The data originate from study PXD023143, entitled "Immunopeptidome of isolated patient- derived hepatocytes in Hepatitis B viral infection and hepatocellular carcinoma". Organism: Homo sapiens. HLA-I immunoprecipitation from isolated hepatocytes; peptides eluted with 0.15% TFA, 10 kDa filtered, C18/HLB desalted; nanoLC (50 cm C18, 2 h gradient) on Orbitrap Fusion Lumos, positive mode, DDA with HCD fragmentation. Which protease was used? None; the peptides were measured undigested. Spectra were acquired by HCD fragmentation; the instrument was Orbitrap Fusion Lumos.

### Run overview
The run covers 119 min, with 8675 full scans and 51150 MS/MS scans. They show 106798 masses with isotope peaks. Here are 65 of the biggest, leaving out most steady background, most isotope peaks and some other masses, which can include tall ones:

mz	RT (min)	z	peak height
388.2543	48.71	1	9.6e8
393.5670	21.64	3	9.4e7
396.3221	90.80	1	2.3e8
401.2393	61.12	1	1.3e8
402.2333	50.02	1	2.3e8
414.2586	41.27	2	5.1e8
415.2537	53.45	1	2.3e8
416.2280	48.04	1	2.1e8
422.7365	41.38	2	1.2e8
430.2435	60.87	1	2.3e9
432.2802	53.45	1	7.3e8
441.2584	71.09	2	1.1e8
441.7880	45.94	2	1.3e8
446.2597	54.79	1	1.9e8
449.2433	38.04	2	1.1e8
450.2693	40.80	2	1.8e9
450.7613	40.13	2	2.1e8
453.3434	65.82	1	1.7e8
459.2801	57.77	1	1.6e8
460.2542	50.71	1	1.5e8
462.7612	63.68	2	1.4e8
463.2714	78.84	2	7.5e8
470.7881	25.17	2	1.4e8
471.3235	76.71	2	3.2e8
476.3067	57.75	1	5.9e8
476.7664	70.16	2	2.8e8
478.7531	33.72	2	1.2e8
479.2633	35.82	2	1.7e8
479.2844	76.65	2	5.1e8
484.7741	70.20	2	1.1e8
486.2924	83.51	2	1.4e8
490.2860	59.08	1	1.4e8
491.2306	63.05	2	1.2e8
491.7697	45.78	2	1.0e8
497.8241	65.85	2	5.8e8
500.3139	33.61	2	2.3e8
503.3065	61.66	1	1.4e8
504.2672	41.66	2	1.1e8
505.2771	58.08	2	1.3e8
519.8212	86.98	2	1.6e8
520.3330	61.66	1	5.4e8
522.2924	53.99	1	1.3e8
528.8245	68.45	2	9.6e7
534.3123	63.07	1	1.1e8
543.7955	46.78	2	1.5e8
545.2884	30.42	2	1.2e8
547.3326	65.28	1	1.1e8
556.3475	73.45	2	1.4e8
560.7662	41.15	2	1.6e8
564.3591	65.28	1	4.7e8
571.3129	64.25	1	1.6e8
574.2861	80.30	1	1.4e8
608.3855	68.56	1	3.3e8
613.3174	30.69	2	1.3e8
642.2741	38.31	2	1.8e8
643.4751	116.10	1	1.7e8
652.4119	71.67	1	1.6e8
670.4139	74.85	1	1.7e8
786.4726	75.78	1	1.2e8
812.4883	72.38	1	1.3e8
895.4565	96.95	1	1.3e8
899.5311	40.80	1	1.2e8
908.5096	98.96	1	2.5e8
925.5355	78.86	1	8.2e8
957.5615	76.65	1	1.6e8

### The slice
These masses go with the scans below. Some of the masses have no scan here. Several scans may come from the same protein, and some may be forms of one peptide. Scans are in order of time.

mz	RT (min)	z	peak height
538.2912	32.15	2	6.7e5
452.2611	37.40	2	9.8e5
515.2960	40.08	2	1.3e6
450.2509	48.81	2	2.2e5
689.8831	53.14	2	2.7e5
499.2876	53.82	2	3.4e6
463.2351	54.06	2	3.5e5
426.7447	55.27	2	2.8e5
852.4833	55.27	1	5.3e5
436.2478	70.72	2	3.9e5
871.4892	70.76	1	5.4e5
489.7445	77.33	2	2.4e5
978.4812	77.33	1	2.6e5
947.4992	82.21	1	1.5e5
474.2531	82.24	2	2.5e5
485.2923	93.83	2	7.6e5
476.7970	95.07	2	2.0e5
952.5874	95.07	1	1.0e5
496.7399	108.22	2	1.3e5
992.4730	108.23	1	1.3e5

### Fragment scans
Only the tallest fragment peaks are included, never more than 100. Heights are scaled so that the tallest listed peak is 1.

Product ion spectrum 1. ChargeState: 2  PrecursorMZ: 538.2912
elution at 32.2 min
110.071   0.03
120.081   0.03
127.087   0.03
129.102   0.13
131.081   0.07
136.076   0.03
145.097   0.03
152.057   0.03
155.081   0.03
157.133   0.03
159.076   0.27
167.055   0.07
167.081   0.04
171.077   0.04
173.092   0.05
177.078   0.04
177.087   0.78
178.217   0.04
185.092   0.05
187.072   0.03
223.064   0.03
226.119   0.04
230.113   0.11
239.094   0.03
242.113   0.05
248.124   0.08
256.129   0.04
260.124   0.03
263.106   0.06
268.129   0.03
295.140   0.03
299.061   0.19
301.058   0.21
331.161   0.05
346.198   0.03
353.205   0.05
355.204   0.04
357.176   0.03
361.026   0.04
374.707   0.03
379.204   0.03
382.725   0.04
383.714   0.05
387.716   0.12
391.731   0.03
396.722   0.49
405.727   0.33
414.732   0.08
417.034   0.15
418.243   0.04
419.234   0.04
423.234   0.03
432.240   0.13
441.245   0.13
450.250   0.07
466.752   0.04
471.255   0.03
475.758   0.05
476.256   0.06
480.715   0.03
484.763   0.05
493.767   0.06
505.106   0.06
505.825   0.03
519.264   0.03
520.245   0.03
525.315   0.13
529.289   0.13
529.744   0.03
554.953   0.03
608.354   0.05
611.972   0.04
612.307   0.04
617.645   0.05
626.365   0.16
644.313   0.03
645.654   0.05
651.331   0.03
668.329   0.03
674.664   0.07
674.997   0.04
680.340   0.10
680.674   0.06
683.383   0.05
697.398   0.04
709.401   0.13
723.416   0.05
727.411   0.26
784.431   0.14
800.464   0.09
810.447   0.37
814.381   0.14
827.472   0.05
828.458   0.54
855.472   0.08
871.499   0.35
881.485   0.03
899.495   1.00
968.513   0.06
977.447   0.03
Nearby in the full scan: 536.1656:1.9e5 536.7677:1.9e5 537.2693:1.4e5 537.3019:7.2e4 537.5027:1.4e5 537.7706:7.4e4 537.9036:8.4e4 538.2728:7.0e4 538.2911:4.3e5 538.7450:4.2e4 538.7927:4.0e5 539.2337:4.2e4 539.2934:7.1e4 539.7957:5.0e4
Candidate peptides:
1. SPRIATTTASA 99%
Protein: Nuclear mitotic apparatus protein 1 (NUMA1, Q14980)
What each peak is: int(AT-CO) at 145.097 | int(AT-H2O) at 155.081 | y(2)-H2O+ at 159.076 | b(2)-H2O+ at 167.081 | int(AT) at 173.092 | y(2)+ at 177.087 | b(2)+ at 185.092 | y(3)-H2O+ at 230.113 | int(TAS-H2O) at 242.113 | y(3)+ at 248.124 | int(TAS) at 260.124 | y(4)-H2O+ at 331.161 | b(7)-H2O++ at 355.204 | b(8)-H2O++ at 405.727 | b(8)++ at 414.732 | b(9)-H2O++ at 441.245 | b(9)++ at 450.250 | b(10)-H2O++ at 484.763 | b(10)++ at 493.767 | b(5)+ at 525.315 | precursor-H2O++ at 529.289 | b(6)-H2O+ at 608.354 | b(6)+ at 626.365 | b(7)-H2O+ at 709.401 | b(7)+ at 727.411 | a(8)+ at 800.464 | b(8)-H2O+ at 810.447 | b(8)+ at 828.458 | a(9)+ at 871.499 | b(9)-H2O+ at 881.485 | b(9)+ at 899.495 | b(10)-H2O+ at 968.513

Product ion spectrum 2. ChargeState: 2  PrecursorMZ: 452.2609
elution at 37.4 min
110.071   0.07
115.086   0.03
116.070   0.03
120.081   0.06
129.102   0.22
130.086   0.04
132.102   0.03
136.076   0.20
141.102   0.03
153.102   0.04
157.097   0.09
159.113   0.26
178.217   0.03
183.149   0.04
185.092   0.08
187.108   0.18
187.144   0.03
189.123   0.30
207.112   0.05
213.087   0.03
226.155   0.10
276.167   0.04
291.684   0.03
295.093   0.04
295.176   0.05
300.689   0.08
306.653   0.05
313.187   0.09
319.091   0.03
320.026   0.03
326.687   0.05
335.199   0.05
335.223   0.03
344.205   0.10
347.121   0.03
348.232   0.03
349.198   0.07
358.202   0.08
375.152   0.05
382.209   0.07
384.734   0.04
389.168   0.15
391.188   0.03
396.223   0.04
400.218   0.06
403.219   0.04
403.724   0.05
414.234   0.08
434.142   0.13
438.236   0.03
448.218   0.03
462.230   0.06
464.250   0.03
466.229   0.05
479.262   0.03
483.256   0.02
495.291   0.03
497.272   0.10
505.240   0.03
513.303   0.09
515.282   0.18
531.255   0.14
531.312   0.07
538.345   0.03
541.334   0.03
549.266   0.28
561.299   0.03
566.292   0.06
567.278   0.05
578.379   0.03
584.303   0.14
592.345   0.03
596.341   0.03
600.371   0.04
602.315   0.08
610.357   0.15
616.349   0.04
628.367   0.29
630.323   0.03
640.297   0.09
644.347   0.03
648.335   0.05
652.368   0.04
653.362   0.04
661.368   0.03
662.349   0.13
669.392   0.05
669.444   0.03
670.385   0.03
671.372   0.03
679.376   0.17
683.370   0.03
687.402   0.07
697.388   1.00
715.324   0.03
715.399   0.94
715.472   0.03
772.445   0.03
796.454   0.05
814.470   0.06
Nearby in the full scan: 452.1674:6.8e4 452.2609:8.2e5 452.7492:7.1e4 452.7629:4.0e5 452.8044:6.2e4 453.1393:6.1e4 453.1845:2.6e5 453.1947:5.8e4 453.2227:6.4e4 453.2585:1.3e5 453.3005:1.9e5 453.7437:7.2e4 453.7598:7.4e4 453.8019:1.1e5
Candidate peptides:
1. SPKTTISVA 99%
Protein: Protein FAM98A (FAM98A, Q8NCA5)
What each peak is: a(2)+ at 157.097 | int(SV-CO) at 159.113 | b(2)+ at 185.092 | int(SV) at 187.108 | y(2)+ at 189.123 | int(PK) at 226.155 | b(3)-H2O+ at 295.176 | b(3)+ at 313.187 | b(7)-H2O++ at 349.198 | b(7)++ at 358.202 | b(4)-H2O+ at 396.223 | int(TTIS) at 403.219 | b(4)+ at 414.234 | b(5)-H2O+ at 497.272 | b(5)+ at 515.282 | int(PKTTI) at 541.334 | a(6)+ at 600.371 | b(6)-H2O+ at 610.357 | b(6)+ at 628.367 | a(7)+ at 687.402 | b(7)-H2O+ at 697.388 | b(7)+ at 715.399 | b(8)-H2O+ at 796.454 | b(8)+ at 814.470

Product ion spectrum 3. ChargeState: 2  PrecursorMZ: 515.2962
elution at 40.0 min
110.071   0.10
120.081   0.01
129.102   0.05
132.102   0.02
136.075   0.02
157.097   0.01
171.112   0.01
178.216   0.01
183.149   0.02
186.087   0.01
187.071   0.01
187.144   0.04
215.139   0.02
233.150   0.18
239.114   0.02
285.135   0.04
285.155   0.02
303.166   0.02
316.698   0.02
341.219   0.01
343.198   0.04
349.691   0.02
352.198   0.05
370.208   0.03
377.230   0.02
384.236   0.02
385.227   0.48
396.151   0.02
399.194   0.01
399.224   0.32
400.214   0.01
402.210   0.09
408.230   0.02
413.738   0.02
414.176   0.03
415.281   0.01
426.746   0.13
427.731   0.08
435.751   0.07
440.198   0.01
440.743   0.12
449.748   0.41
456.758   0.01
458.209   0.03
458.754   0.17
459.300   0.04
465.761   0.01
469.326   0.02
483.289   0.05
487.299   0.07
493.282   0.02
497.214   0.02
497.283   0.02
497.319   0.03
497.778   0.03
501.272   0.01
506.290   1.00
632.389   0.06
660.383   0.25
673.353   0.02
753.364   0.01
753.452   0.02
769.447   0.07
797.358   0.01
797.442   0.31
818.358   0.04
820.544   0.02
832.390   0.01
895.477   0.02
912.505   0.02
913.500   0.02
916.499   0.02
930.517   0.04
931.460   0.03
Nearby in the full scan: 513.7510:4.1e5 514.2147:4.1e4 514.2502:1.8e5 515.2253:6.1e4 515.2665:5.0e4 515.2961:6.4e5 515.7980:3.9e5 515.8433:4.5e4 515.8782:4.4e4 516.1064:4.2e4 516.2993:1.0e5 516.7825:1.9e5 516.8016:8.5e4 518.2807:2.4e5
Candidate peptides:
1. VGARIYHTI 99%
Protein: Microsomal glutathione S-transferase 1 (MGST1, P10620)
What each peak is: imm. H at 110.071 | a(2)+ at 129.102 | y(1)+ at 132.102 | imm. Y at 136.075 | b(2)+ at 157.097 | y(2)-H2O+ at 215.139 | y(2)+ at 233.150 | int(HT) at 239.114 | y(3)-H2O+ at 352.198 | y(3)+ at 370.208 | b(4)+ at 384.236 | b(7)++ at 399.224 | b(8)-H2O++ at 440.743 | b(8)++ at 449.748 | y(8)-H2O++ at 456.758 | y(8)++ at 465.761 | a(5)+ at 469.326 | b(5)+ at 497.319 | precursor-H2O++ at 506.290 | a(6)+ at 632.389 | b(6)+ at 660.383 | a(7)+ at 769.447 | b(7)+ at 797.442 | y(8)-H2O+ at 912.505 | y(8)+ at 930.517

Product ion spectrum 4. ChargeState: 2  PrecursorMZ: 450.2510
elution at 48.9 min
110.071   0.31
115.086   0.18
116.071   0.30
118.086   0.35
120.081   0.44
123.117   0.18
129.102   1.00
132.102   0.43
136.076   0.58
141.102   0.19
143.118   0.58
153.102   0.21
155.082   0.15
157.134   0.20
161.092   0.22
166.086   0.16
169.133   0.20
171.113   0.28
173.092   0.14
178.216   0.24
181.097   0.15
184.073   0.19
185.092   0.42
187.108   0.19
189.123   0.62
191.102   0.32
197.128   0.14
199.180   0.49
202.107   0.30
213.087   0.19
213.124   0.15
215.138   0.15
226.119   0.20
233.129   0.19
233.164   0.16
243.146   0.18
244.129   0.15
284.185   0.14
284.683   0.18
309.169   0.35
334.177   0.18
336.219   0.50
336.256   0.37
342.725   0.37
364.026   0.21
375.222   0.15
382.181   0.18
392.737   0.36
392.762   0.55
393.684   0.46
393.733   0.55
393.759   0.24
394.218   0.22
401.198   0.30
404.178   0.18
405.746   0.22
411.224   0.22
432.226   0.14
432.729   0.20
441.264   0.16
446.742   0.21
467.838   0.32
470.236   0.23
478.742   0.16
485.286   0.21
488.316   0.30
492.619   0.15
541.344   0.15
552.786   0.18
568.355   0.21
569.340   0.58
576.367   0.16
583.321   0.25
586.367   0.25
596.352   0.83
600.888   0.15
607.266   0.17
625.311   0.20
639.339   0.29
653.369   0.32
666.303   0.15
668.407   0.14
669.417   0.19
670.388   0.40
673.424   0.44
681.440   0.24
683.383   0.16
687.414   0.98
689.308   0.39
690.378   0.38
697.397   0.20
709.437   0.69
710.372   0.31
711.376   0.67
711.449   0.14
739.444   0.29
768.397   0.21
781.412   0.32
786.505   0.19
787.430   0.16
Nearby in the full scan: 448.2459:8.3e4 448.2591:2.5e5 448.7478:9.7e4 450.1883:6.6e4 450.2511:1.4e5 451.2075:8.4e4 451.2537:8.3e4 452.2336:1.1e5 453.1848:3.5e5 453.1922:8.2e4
Candidate peptides:
1. DPTRLQGI 98%
Protein: Eukaryotic translation initiation factor 4 gamma 1 (EIF4G1, Q04637)
What each peak is: y(1)+ at 132.102 | y(2)-H2O+ at 171.113 | a(2)+ at 185.092 | y(2)+ at 189.123 | b(2)+ at 213.087 | y(7)++ at 392.737 | b(4)+ at 470.236 | y(5)-NH3+ at 569.340 | b(5)+ at 583.321 | y(5)+ at 586.367 | int(PTRLQ) at 596.352 | int(PTRLQG) at 653.369 | y(6)-NH3+ at 670.388 | a(6)+ at 683.383 | y(6)+ at 687.414 | b(6)+ at 711.376 | b(7)+ at 768.397

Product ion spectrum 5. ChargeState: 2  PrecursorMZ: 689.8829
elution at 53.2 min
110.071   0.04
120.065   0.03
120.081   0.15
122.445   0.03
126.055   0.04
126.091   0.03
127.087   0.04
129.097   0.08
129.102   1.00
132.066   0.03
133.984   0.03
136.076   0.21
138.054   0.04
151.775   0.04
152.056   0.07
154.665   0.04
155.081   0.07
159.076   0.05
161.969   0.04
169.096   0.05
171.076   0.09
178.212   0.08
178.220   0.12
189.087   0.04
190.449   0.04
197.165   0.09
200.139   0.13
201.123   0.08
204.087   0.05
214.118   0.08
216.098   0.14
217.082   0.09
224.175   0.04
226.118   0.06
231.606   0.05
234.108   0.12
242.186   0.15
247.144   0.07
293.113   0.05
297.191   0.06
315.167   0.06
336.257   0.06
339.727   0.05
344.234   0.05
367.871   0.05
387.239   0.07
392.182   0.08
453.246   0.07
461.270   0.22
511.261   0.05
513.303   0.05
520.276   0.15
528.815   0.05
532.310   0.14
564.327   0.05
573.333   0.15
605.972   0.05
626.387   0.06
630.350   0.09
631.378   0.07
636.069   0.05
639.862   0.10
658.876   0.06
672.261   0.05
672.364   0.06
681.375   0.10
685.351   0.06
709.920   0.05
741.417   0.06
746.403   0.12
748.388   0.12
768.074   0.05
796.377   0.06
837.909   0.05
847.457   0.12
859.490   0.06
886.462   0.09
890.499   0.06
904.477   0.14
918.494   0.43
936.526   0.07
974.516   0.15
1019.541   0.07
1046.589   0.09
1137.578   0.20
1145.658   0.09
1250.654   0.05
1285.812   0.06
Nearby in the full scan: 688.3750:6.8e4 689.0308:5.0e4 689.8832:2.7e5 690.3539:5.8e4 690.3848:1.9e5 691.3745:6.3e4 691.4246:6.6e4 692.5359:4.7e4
Candidate peptides:
1. KLYDIDVAKVNT 99%
Protein: Large ribosomal subunit protein uL23 (RPL23A, P62750)
What each peak is: y(1)+ at 120.065 | imm. Y at 136.076 | int(AK) at 200.139 | int(VN) at 214.118 | y(2)-H2O+ at 216.098 | y(2)-NH3+ at 217.082 | b(2)-H2O+ at 224.175 | y(2)+ at 234.108 | b(2)+ at 242.186 | y(3)-H2O+ at 315.167 | b(3)-H2O+ at 387.239 | int(LYD) at 392.182 | y(4)+ at 461.270 | b(4)+ at 520.276 | y(5)+ at 532.310 | b(10)-H2O++ at 564.327 | b(10)++ at 573.333 | b(11)++ at 630.350 | y(6)+ at 631.378 | precursor-NH3++ at 681.375 | y(7)+ at 746.403 | b(6)+ at 748.388 | b(7)+ at 847.457 | y(8)+ at 859.490 | a(8)+ at 890.499 | b(8)+ at 918.494 | y(9)+ at 974.516 | b(9)+ at 1046.589 | y(10)+ at 1137.578 | b(10)+ at 1145.658 | y(11)+ at 1250.654

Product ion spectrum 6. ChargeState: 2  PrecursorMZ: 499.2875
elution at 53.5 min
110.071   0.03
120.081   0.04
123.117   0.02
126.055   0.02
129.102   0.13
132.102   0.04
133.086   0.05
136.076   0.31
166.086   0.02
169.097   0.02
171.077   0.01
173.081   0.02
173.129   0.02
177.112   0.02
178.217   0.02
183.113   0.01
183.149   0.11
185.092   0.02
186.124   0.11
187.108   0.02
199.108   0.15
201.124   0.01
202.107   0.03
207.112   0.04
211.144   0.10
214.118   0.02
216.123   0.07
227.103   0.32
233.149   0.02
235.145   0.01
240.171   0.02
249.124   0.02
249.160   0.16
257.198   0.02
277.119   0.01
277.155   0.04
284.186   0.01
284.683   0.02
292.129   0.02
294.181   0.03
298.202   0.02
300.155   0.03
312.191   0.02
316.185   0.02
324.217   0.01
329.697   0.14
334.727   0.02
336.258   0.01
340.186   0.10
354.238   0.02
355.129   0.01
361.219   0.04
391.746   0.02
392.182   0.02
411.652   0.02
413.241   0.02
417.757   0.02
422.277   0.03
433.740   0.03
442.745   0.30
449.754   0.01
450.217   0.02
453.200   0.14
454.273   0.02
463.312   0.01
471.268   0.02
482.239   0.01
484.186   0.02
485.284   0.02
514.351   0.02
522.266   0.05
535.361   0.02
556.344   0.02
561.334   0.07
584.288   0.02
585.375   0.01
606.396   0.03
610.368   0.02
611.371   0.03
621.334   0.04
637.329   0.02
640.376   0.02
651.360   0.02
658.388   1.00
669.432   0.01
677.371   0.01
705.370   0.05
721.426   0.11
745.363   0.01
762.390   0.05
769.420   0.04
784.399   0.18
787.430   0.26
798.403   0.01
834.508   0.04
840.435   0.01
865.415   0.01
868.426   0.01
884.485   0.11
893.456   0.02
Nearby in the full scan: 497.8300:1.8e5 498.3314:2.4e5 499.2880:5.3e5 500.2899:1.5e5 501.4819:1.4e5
Candidate peptides:
1. LPEPSIRSV 99%
Protein: Beta-adrenergic receptor kinase 1 (GRK2, P25098) (or a close relative)
What each peak is: int(SI-CO) at 173.129 | int(SI-H2O) at 183.113 | a(2)+ at 183.149 | int(PS) at 185.092 | y(2)-H2O+ at 187.108 | int(PE-CO) at 199.108 | int(SI) at 201.124 | b(2)+ at 211.144 | int(PE) at 227.103 | a(3)+ at 312.191 | y(6)++ at 329.697 | b(3)+ at 340.186 | y(3)+ at 361.219 | y(8)-H2O++ at 433.740 | y(8)++ at 442.745 | int(PSIR) at 454.273 | y(5)+ at 561.334 | y(6)-H2O+ at 640.376 | y(6)+ at 658.388 | y(7)-H2O+ at 769.420 | y(7)+ at 787.430 | y(8)+ at 884.485

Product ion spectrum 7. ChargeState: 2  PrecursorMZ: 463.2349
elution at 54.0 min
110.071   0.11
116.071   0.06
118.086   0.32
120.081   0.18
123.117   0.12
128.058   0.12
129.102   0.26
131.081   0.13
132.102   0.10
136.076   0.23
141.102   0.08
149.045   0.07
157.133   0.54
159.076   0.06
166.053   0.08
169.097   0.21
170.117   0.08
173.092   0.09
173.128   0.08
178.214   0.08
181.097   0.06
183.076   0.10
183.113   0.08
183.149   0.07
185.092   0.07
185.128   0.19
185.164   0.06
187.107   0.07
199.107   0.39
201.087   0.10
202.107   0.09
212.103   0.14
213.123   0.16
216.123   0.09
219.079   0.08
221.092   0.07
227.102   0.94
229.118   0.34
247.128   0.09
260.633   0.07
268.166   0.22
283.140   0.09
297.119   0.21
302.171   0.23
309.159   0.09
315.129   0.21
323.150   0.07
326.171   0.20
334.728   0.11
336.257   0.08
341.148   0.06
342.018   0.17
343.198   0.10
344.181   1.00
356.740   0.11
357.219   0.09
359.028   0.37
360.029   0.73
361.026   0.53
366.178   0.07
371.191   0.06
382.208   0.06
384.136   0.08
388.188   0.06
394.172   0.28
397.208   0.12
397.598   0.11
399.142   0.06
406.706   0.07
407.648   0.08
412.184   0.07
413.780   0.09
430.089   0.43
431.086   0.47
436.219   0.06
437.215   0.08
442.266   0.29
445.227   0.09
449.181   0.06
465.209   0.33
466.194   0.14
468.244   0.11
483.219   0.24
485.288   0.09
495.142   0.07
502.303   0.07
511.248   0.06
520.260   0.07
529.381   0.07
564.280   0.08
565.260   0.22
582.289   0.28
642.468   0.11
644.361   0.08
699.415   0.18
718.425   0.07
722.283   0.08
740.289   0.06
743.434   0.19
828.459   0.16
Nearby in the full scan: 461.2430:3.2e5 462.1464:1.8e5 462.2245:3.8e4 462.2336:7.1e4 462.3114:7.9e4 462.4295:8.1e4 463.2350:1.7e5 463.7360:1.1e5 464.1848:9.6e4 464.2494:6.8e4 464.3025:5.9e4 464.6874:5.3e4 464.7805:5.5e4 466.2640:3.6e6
Candidate peptides:
1. EANPAVPEV 99%
Protein: Eukaryotic translation initiation factor 4 gamma 1 (EIF4G1, Q04637)
What each peak is: y(1)+ at 118.086 | a(2)+ at 173.092 | b(2)-H2O+ at 183.076 | b(2)+ at 201.087 | y(2)-H2O+ at 229.118 | y(2)+ at 247.128 | int(PAV) at 268.166 | int(ANP) at 283.140 | b(3)-H2O+ at 297.119 | b(3)+ at 315.129 | y(3)-H2O+ at 326.171 | y(3)+ at 344.181 | int(NPAV) at 382.208 | b(4)-H2O+ at 394.172 | int(AVPE) at 397.208 | b(4)+ at 412.184 | b(5)-H2O+ at 465.209 | b(5)-NH3+ at 466.194 | b(5)+ at 483.219 | b(6)-H2O+ at 564.280 | b(6)-NH3+ at 565.260 | b(6)+ at 582.289

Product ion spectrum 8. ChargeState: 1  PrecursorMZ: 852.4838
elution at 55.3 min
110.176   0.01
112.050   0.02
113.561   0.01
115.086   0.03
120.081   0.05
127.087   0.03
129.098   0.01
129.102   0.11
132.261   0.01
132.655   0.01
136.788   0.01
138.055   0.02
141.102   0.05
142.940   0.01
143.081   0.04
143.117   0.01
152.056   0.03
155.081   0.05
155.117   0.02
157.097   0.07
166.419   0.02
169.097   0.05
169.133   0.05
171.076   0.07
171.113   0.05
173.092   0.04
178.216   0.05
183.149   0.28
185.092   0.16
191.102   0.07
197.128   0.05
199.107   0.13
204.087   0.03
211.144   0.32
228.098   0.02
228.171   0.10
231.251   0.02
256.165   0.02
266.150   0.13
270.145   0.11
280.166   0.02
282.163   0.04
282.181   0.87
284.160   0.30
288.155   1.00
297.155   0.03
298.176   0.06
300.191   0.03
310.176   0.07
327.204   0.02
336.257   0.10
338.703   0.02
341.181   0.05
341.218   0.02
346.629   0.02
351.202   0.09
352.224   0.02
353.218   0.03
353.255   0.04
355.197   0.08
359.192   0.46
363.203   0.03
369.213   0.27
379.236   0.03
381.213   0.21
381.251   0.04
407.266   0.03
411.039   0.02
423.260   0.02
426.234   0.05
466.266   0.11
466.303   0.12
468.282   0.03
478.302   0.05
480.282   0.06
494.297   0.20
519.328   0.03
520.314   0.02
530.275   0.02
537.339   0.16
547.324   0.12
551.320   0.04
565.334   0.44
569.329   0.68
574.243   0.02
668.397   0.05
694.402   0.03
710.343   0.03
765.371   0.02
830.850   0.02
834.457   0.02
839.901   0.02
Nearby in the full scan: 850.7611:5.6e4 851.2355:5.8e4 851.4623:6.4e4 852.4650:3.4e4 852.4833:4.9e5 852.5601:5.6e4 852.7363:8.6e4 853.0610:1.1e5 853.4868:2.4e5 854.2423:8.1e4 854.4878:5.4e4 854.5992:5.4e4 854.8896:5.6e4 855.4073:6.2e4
Candidate peptides:
1. SPVPIAPTA 99%
Protein: Eukaryotic translation initiation factor 4 gamma 1 (EIF4G1, Q04637)
What each peak is: int(AP-CO) at 141.102 | a(2)+ at 157.097 | int(AP) at 169.097 | int(PV-CO) at 169.133 | int(PT-CO) at 171.113 | y(2)-H2O+ at 173.092 | int(PI-CO) at 183.149 | b(2)+ at 185.092 | y(2)+ at 191.102 | int(PV) at 197.128 | int(PT) at 199.107 | int(PI) at 211.144 | a(3)+ at 256.165 | y(3)-H2O+ at 270.145 | int(PIA) at 282.181 | b(3)+ at 284.160 | y(3)+ at 288.155 | y(4)-H2O+ at 341.181 | a(4)+ at 353.218 | y(4)+ at 359.192 | b(4)-H2O+ at 363.203 | int(PIAP) at 379.236 | b(4)+ at 381.213 | int(VPIA) at 381.251 | int(PVPI) at 407.266 | a(5)+ at 466.303 | int(PVPIA) at 478.302 | int(PIAPT) at 480.282 | b(5)+ at 494.297 | a(6)+ at 537.339 | b(6)-H2O+ at 547.324 | y(6)-H2O+ at 551.320 | b(6)+ at 565.334 | y(6)+ at 569.329 | y(7)+ at 668.397

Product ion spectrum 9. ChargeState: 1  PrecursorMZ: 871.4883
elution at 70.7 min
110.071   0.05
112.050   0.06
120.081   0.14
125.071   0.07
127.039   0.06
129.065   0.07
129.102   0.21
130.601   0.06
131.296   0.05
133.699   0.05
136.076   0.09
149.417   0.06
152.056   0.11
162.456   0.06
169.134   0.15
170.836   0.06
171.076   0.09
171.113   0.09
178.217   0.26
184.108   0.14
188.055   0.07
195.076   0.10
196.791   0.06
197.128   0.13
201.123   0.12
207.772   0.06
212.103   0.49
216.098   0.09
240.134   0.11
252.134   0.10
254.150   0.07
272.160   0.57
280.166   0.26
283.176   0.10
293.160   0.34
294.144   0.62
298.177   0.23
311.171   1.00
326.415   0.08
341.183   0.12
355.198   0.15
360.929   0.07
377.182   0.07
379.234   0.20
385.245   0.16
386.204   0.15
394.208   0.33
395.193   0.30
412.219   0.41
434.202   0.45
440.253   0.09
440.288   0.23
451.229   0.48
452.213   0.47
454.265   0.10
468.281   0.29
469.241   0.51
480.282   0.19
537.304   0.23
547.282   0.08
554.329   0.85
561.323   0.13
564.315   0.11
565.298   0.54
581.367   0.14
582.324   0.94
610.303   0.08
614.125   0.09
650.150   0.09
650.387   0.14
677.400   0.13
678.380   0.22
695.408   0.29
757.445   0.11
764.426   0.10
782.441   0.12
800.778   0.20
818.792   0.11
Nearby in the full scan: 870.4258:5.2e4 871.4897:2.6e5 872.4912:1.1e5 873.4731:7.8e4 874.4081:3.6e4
Candidate peptides:
1. NPVTGLLSA 99%
Protein: Phosphorylase b kinase regulatory subunit alpha, liver isoform (PHKA2, P46019)
What each peak is: int(PV-CO) at 169.134 | int(GL) at 171.113 | a(2)+ at 184.108 | int(PV) at 197.128 | int(VT) at 201.123 | b(2)+ at 212.103 | y(3)-H2O+ at 272.160 | int(PVT-H2O) at 280.166 | a(3)+ at 283.176 | int(PVT) at 298.177 | b(3)+ at 311.171 | int(PVTG) at 355.198 | y(4)-H2O+ at 385.245 | b(4)-H2O+ at 394.208 | b(4)-NH3+ at 395.193 | b(4)+ at 412.219 | b(5)-H2O+ at 451.229 | b(5)-NH3+ at 452.213 | int(PVTGL) at 468.281 | b(5)+ at 469.241 | a(6)+ at 554.329 | y(6)+ at 561.323 | b(6)-H2O+ at 564.315 | b(6)-NH3+ at 565.298 | int(PVTGLL) at 581.367 | b(6)+ at 582.324 | b(7)-H2O+ at 677.400 | b(7)-NH3+ at 678.380 | b(7)+ at 695.408 | y(8)+ at 757.445 | b(8)-H2O+ at 764.426 | b(8)+ at 782.441

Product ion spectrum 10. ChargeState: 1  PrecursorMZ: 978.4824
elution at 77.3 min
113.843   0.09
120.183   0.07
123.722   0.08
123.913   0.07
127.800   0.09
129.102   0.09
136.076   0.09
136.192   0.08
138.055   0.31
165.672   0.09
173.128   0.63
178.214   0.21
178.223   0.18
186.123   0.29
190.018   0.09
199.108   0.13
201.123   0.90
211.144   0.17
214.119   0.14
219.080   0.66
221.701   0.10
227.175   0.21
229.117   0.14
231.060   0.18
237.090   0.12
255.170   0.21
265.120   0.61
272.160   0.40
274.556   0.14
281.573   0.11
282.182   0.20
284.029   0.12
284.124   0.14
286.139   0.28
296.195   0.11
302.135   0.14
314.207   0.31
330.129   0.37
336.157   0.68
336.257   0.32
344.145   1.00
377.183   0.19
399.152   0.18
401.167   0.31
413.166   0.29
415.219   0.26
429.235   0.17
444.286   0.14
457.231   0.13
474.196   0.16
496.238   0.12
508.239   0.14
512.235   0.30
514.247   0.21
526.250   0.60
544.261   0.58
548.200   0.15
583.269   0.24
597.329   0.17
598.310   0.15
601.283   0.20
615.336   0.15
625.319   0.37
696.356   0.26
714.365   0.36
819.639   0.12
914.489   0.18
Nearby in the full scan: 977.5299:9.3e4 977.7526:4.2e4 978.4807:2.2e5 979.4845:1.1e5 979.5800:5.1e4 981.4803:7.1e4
Candidate peptides:
1. SILDDVAM(+15.99)V 90%
2. SIVEDGLM(+15.99)V 5%
More than one sequence is compatible with the scan.
Protein: RNA-binding protein 25 (RBM25, P49756)
What each peak is, assuming the first: a(2)+ at 173.128 | b(2)+ at 201.123 | y(2)+ at 265.120 | y(3)-CH4SO+ at 272.160 | int(DVA) at 286.139 | b(3)+ at 314.207 | int(DDV) at 330.129 | y(3)+ at 336.157 | int(LDD) at 344.145 | int(DDVA) at 401.167 | b(4)+ at 429.235 | int(ILDD) at 457.231 | b(5)-H2O+ at 526.250 | b(5)+ at 544.261 | y(6)-CH4SO+ at 601.283 | b(6)-H2O+ at 625.319 | b(7)-H2O+ at 696.356 | b(7)+ at 714.365

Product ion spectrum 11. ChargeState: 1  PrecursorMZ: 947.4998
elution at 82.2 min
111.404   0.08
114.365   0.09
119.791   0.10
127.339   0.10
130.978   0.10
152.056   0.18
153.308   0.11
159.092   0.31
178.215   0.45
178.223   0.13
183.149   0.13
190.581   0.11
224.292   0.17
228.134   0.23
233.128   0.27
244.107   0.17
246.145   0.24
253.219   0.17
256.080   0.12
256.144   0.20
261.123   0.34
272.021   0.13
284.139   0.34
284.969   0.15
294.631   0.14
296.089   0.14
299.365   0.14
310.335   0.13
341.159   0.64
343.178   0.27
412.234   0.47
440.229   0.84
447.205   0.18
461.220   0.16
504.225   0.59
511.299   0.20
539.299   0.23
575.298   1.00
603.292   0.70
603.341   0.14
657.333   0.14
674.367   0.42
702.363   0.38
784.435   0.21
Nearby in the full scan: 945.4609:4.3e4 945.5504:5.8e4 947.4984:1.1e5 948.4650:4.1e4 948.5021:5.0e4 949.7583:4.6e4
Candidate peptides:
1. YPWGVVQV 99%
Protein: Septin-11 (SEPTIN11, Q9NVA2) (or a close relative)
What each peak is: imm. W at 159.092 | y(2)-H2O+ at 228.134 | a(2)+ at 233.128 | y(2)+ at 246.145 | b(2)+ at 261.123 | int(PWG) at 341.159 | int(WGV) at 343.178 | int(PWGV) at 440.229 | b(3)+ at 447.205 | b(4)+ at 504.225 | int(PWGVV) at 539.299 | a(5)+ at 575.298 | b(5)+ at 603.292 | a(6)+ at 674.367 | b(6)+ at 702.363 | y(7)+ at 784.435

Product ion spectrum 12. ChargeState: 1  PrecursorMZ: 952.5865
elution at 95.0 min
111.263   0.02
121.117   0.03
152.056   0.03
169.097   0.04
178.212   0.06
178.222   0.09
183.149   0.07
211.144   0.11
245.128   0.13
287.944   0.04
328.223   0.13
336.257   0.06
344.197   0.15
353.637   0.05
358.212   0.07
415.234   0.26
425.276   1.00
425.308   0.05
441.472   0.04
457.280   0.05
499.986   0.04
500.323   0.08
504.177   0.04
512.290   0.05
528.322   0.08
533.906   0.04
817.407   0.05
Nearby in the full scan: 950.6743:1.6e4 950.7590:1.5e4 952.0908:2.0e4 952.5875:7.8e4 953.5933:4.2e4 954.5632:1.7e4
Candidate peptides:
1. IPFVAPPLV 95%
Protein: Transmembrane protein 69 (TMEM69, Q5SWH9)
What each peak is: int(AP) at 169.097 | a(2)+ at 183.149 | b(2)+ at 211.144 | int(PF) at 245.128 | y(3)+ at 328.223 | int(PFV) at 344.197 | b(3)+ at 358.212 | int(PFVA) at 415.234 | y(4)+ at 425.276 | b(4)+ at 457.280 | a(5)+ at 500.323 | int(PFVAP) at 512.290 | b(5)+ at 528.322

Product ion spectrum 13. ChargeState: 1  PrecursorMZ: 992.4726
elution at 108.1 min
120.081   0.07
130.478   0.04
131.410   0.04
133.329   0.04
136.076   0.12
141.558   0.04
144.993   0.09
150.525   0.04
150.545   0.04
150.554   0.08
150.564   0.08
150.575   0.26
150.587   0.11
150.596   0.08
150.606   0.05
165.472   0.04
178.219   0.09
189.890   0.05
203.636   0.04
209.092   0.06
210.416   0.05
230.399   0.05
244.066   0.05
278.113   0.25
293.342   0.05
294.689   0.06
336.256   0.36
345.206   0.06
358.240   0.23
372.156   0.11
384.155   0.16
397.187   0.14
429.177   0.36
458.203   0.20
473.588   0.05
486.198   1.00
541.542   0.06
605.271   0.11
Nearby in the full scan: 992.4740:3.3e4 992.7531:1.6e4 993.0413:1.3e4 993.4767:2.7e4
Candidate peptides:
1. (-17.03)-QPYGGFLDI 95%
Protein: Cyclin-G-associated kinase (GAK, O14976)
What each peak is: imm. F at 120.081 | imm. Y at 136.076 | b(2)+ at 209.092 | int(YGG) at 278.113 | b(3)+ at 372.156 | b(4)+ at 429.177 | a(5)+ at 458.203 | b(5)+ at 486.198

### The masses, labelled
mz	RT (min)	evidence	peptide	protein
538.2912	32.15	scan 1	SPRIATTTASA	NUMA1
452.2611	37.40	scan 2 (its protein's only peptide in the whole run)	SPKTTISVA	FAM98A (rests on one peptide)
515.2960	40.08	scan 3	VGARIYHTI	MGST1
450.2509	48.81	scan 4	DPTRLQGI	EIF4G1
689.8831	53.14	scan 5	KLYDIDVAKVNT	RPL23A
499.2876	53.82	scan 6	LPEPSIRSV	GRK2 (or a close relative)
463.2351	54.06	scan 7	EANPAVPEV	EIF4G1
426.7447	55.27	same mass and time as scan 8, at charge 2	SPVPIAPTA	EIF4G1
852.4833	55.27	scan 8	SPVPIAPTA	EIF4G1
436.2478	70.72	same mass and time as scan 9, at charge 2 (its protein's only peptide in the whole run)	NPVTGLLSA	PHKA2 (rests on one peptide)
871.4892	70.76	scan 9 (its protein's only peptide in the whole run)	NPVTGLLSA	PHKA2 (rests on one peptide)
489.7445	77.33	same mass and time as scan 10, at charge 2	SILDDVAM(+15.99)V	RBM25
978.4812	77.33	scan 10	SILDDVAM(+15.99)V	RBM25
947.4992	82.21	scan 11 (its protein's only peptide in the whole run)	YPWGVVQV	SEPTIN11 (or a close relative) (rests on one peptide)
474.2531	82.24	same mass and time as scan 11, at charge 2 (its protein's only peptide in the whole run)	YPWGVVQV	SEPTIN11 (or a close relative) (rests on one peptide)
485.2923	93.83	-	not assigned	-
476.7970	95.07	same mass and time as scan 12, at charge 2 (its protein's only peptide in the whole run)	IPFVAPPLV	TMEM69 (rests on one peptide)
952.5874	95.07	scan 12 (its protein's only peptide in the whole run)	IPFVAPPLV	TMEM69 (rests on one peptide)
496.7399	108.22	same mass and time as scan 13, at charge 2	(-17.03)-QPYGGFLDI	GAK
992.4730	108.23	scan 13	(-17.03)-QPYGGFLDI	GAK

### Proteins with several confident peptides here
- Scans 4, 7 and 8: 3 peptides of Eukaryotic translation initiation factor 4 gamma 1 (EIF4G1, Q04637). These scans cover residues 390-398, 536-544 and 653-660 of its 1599 residues.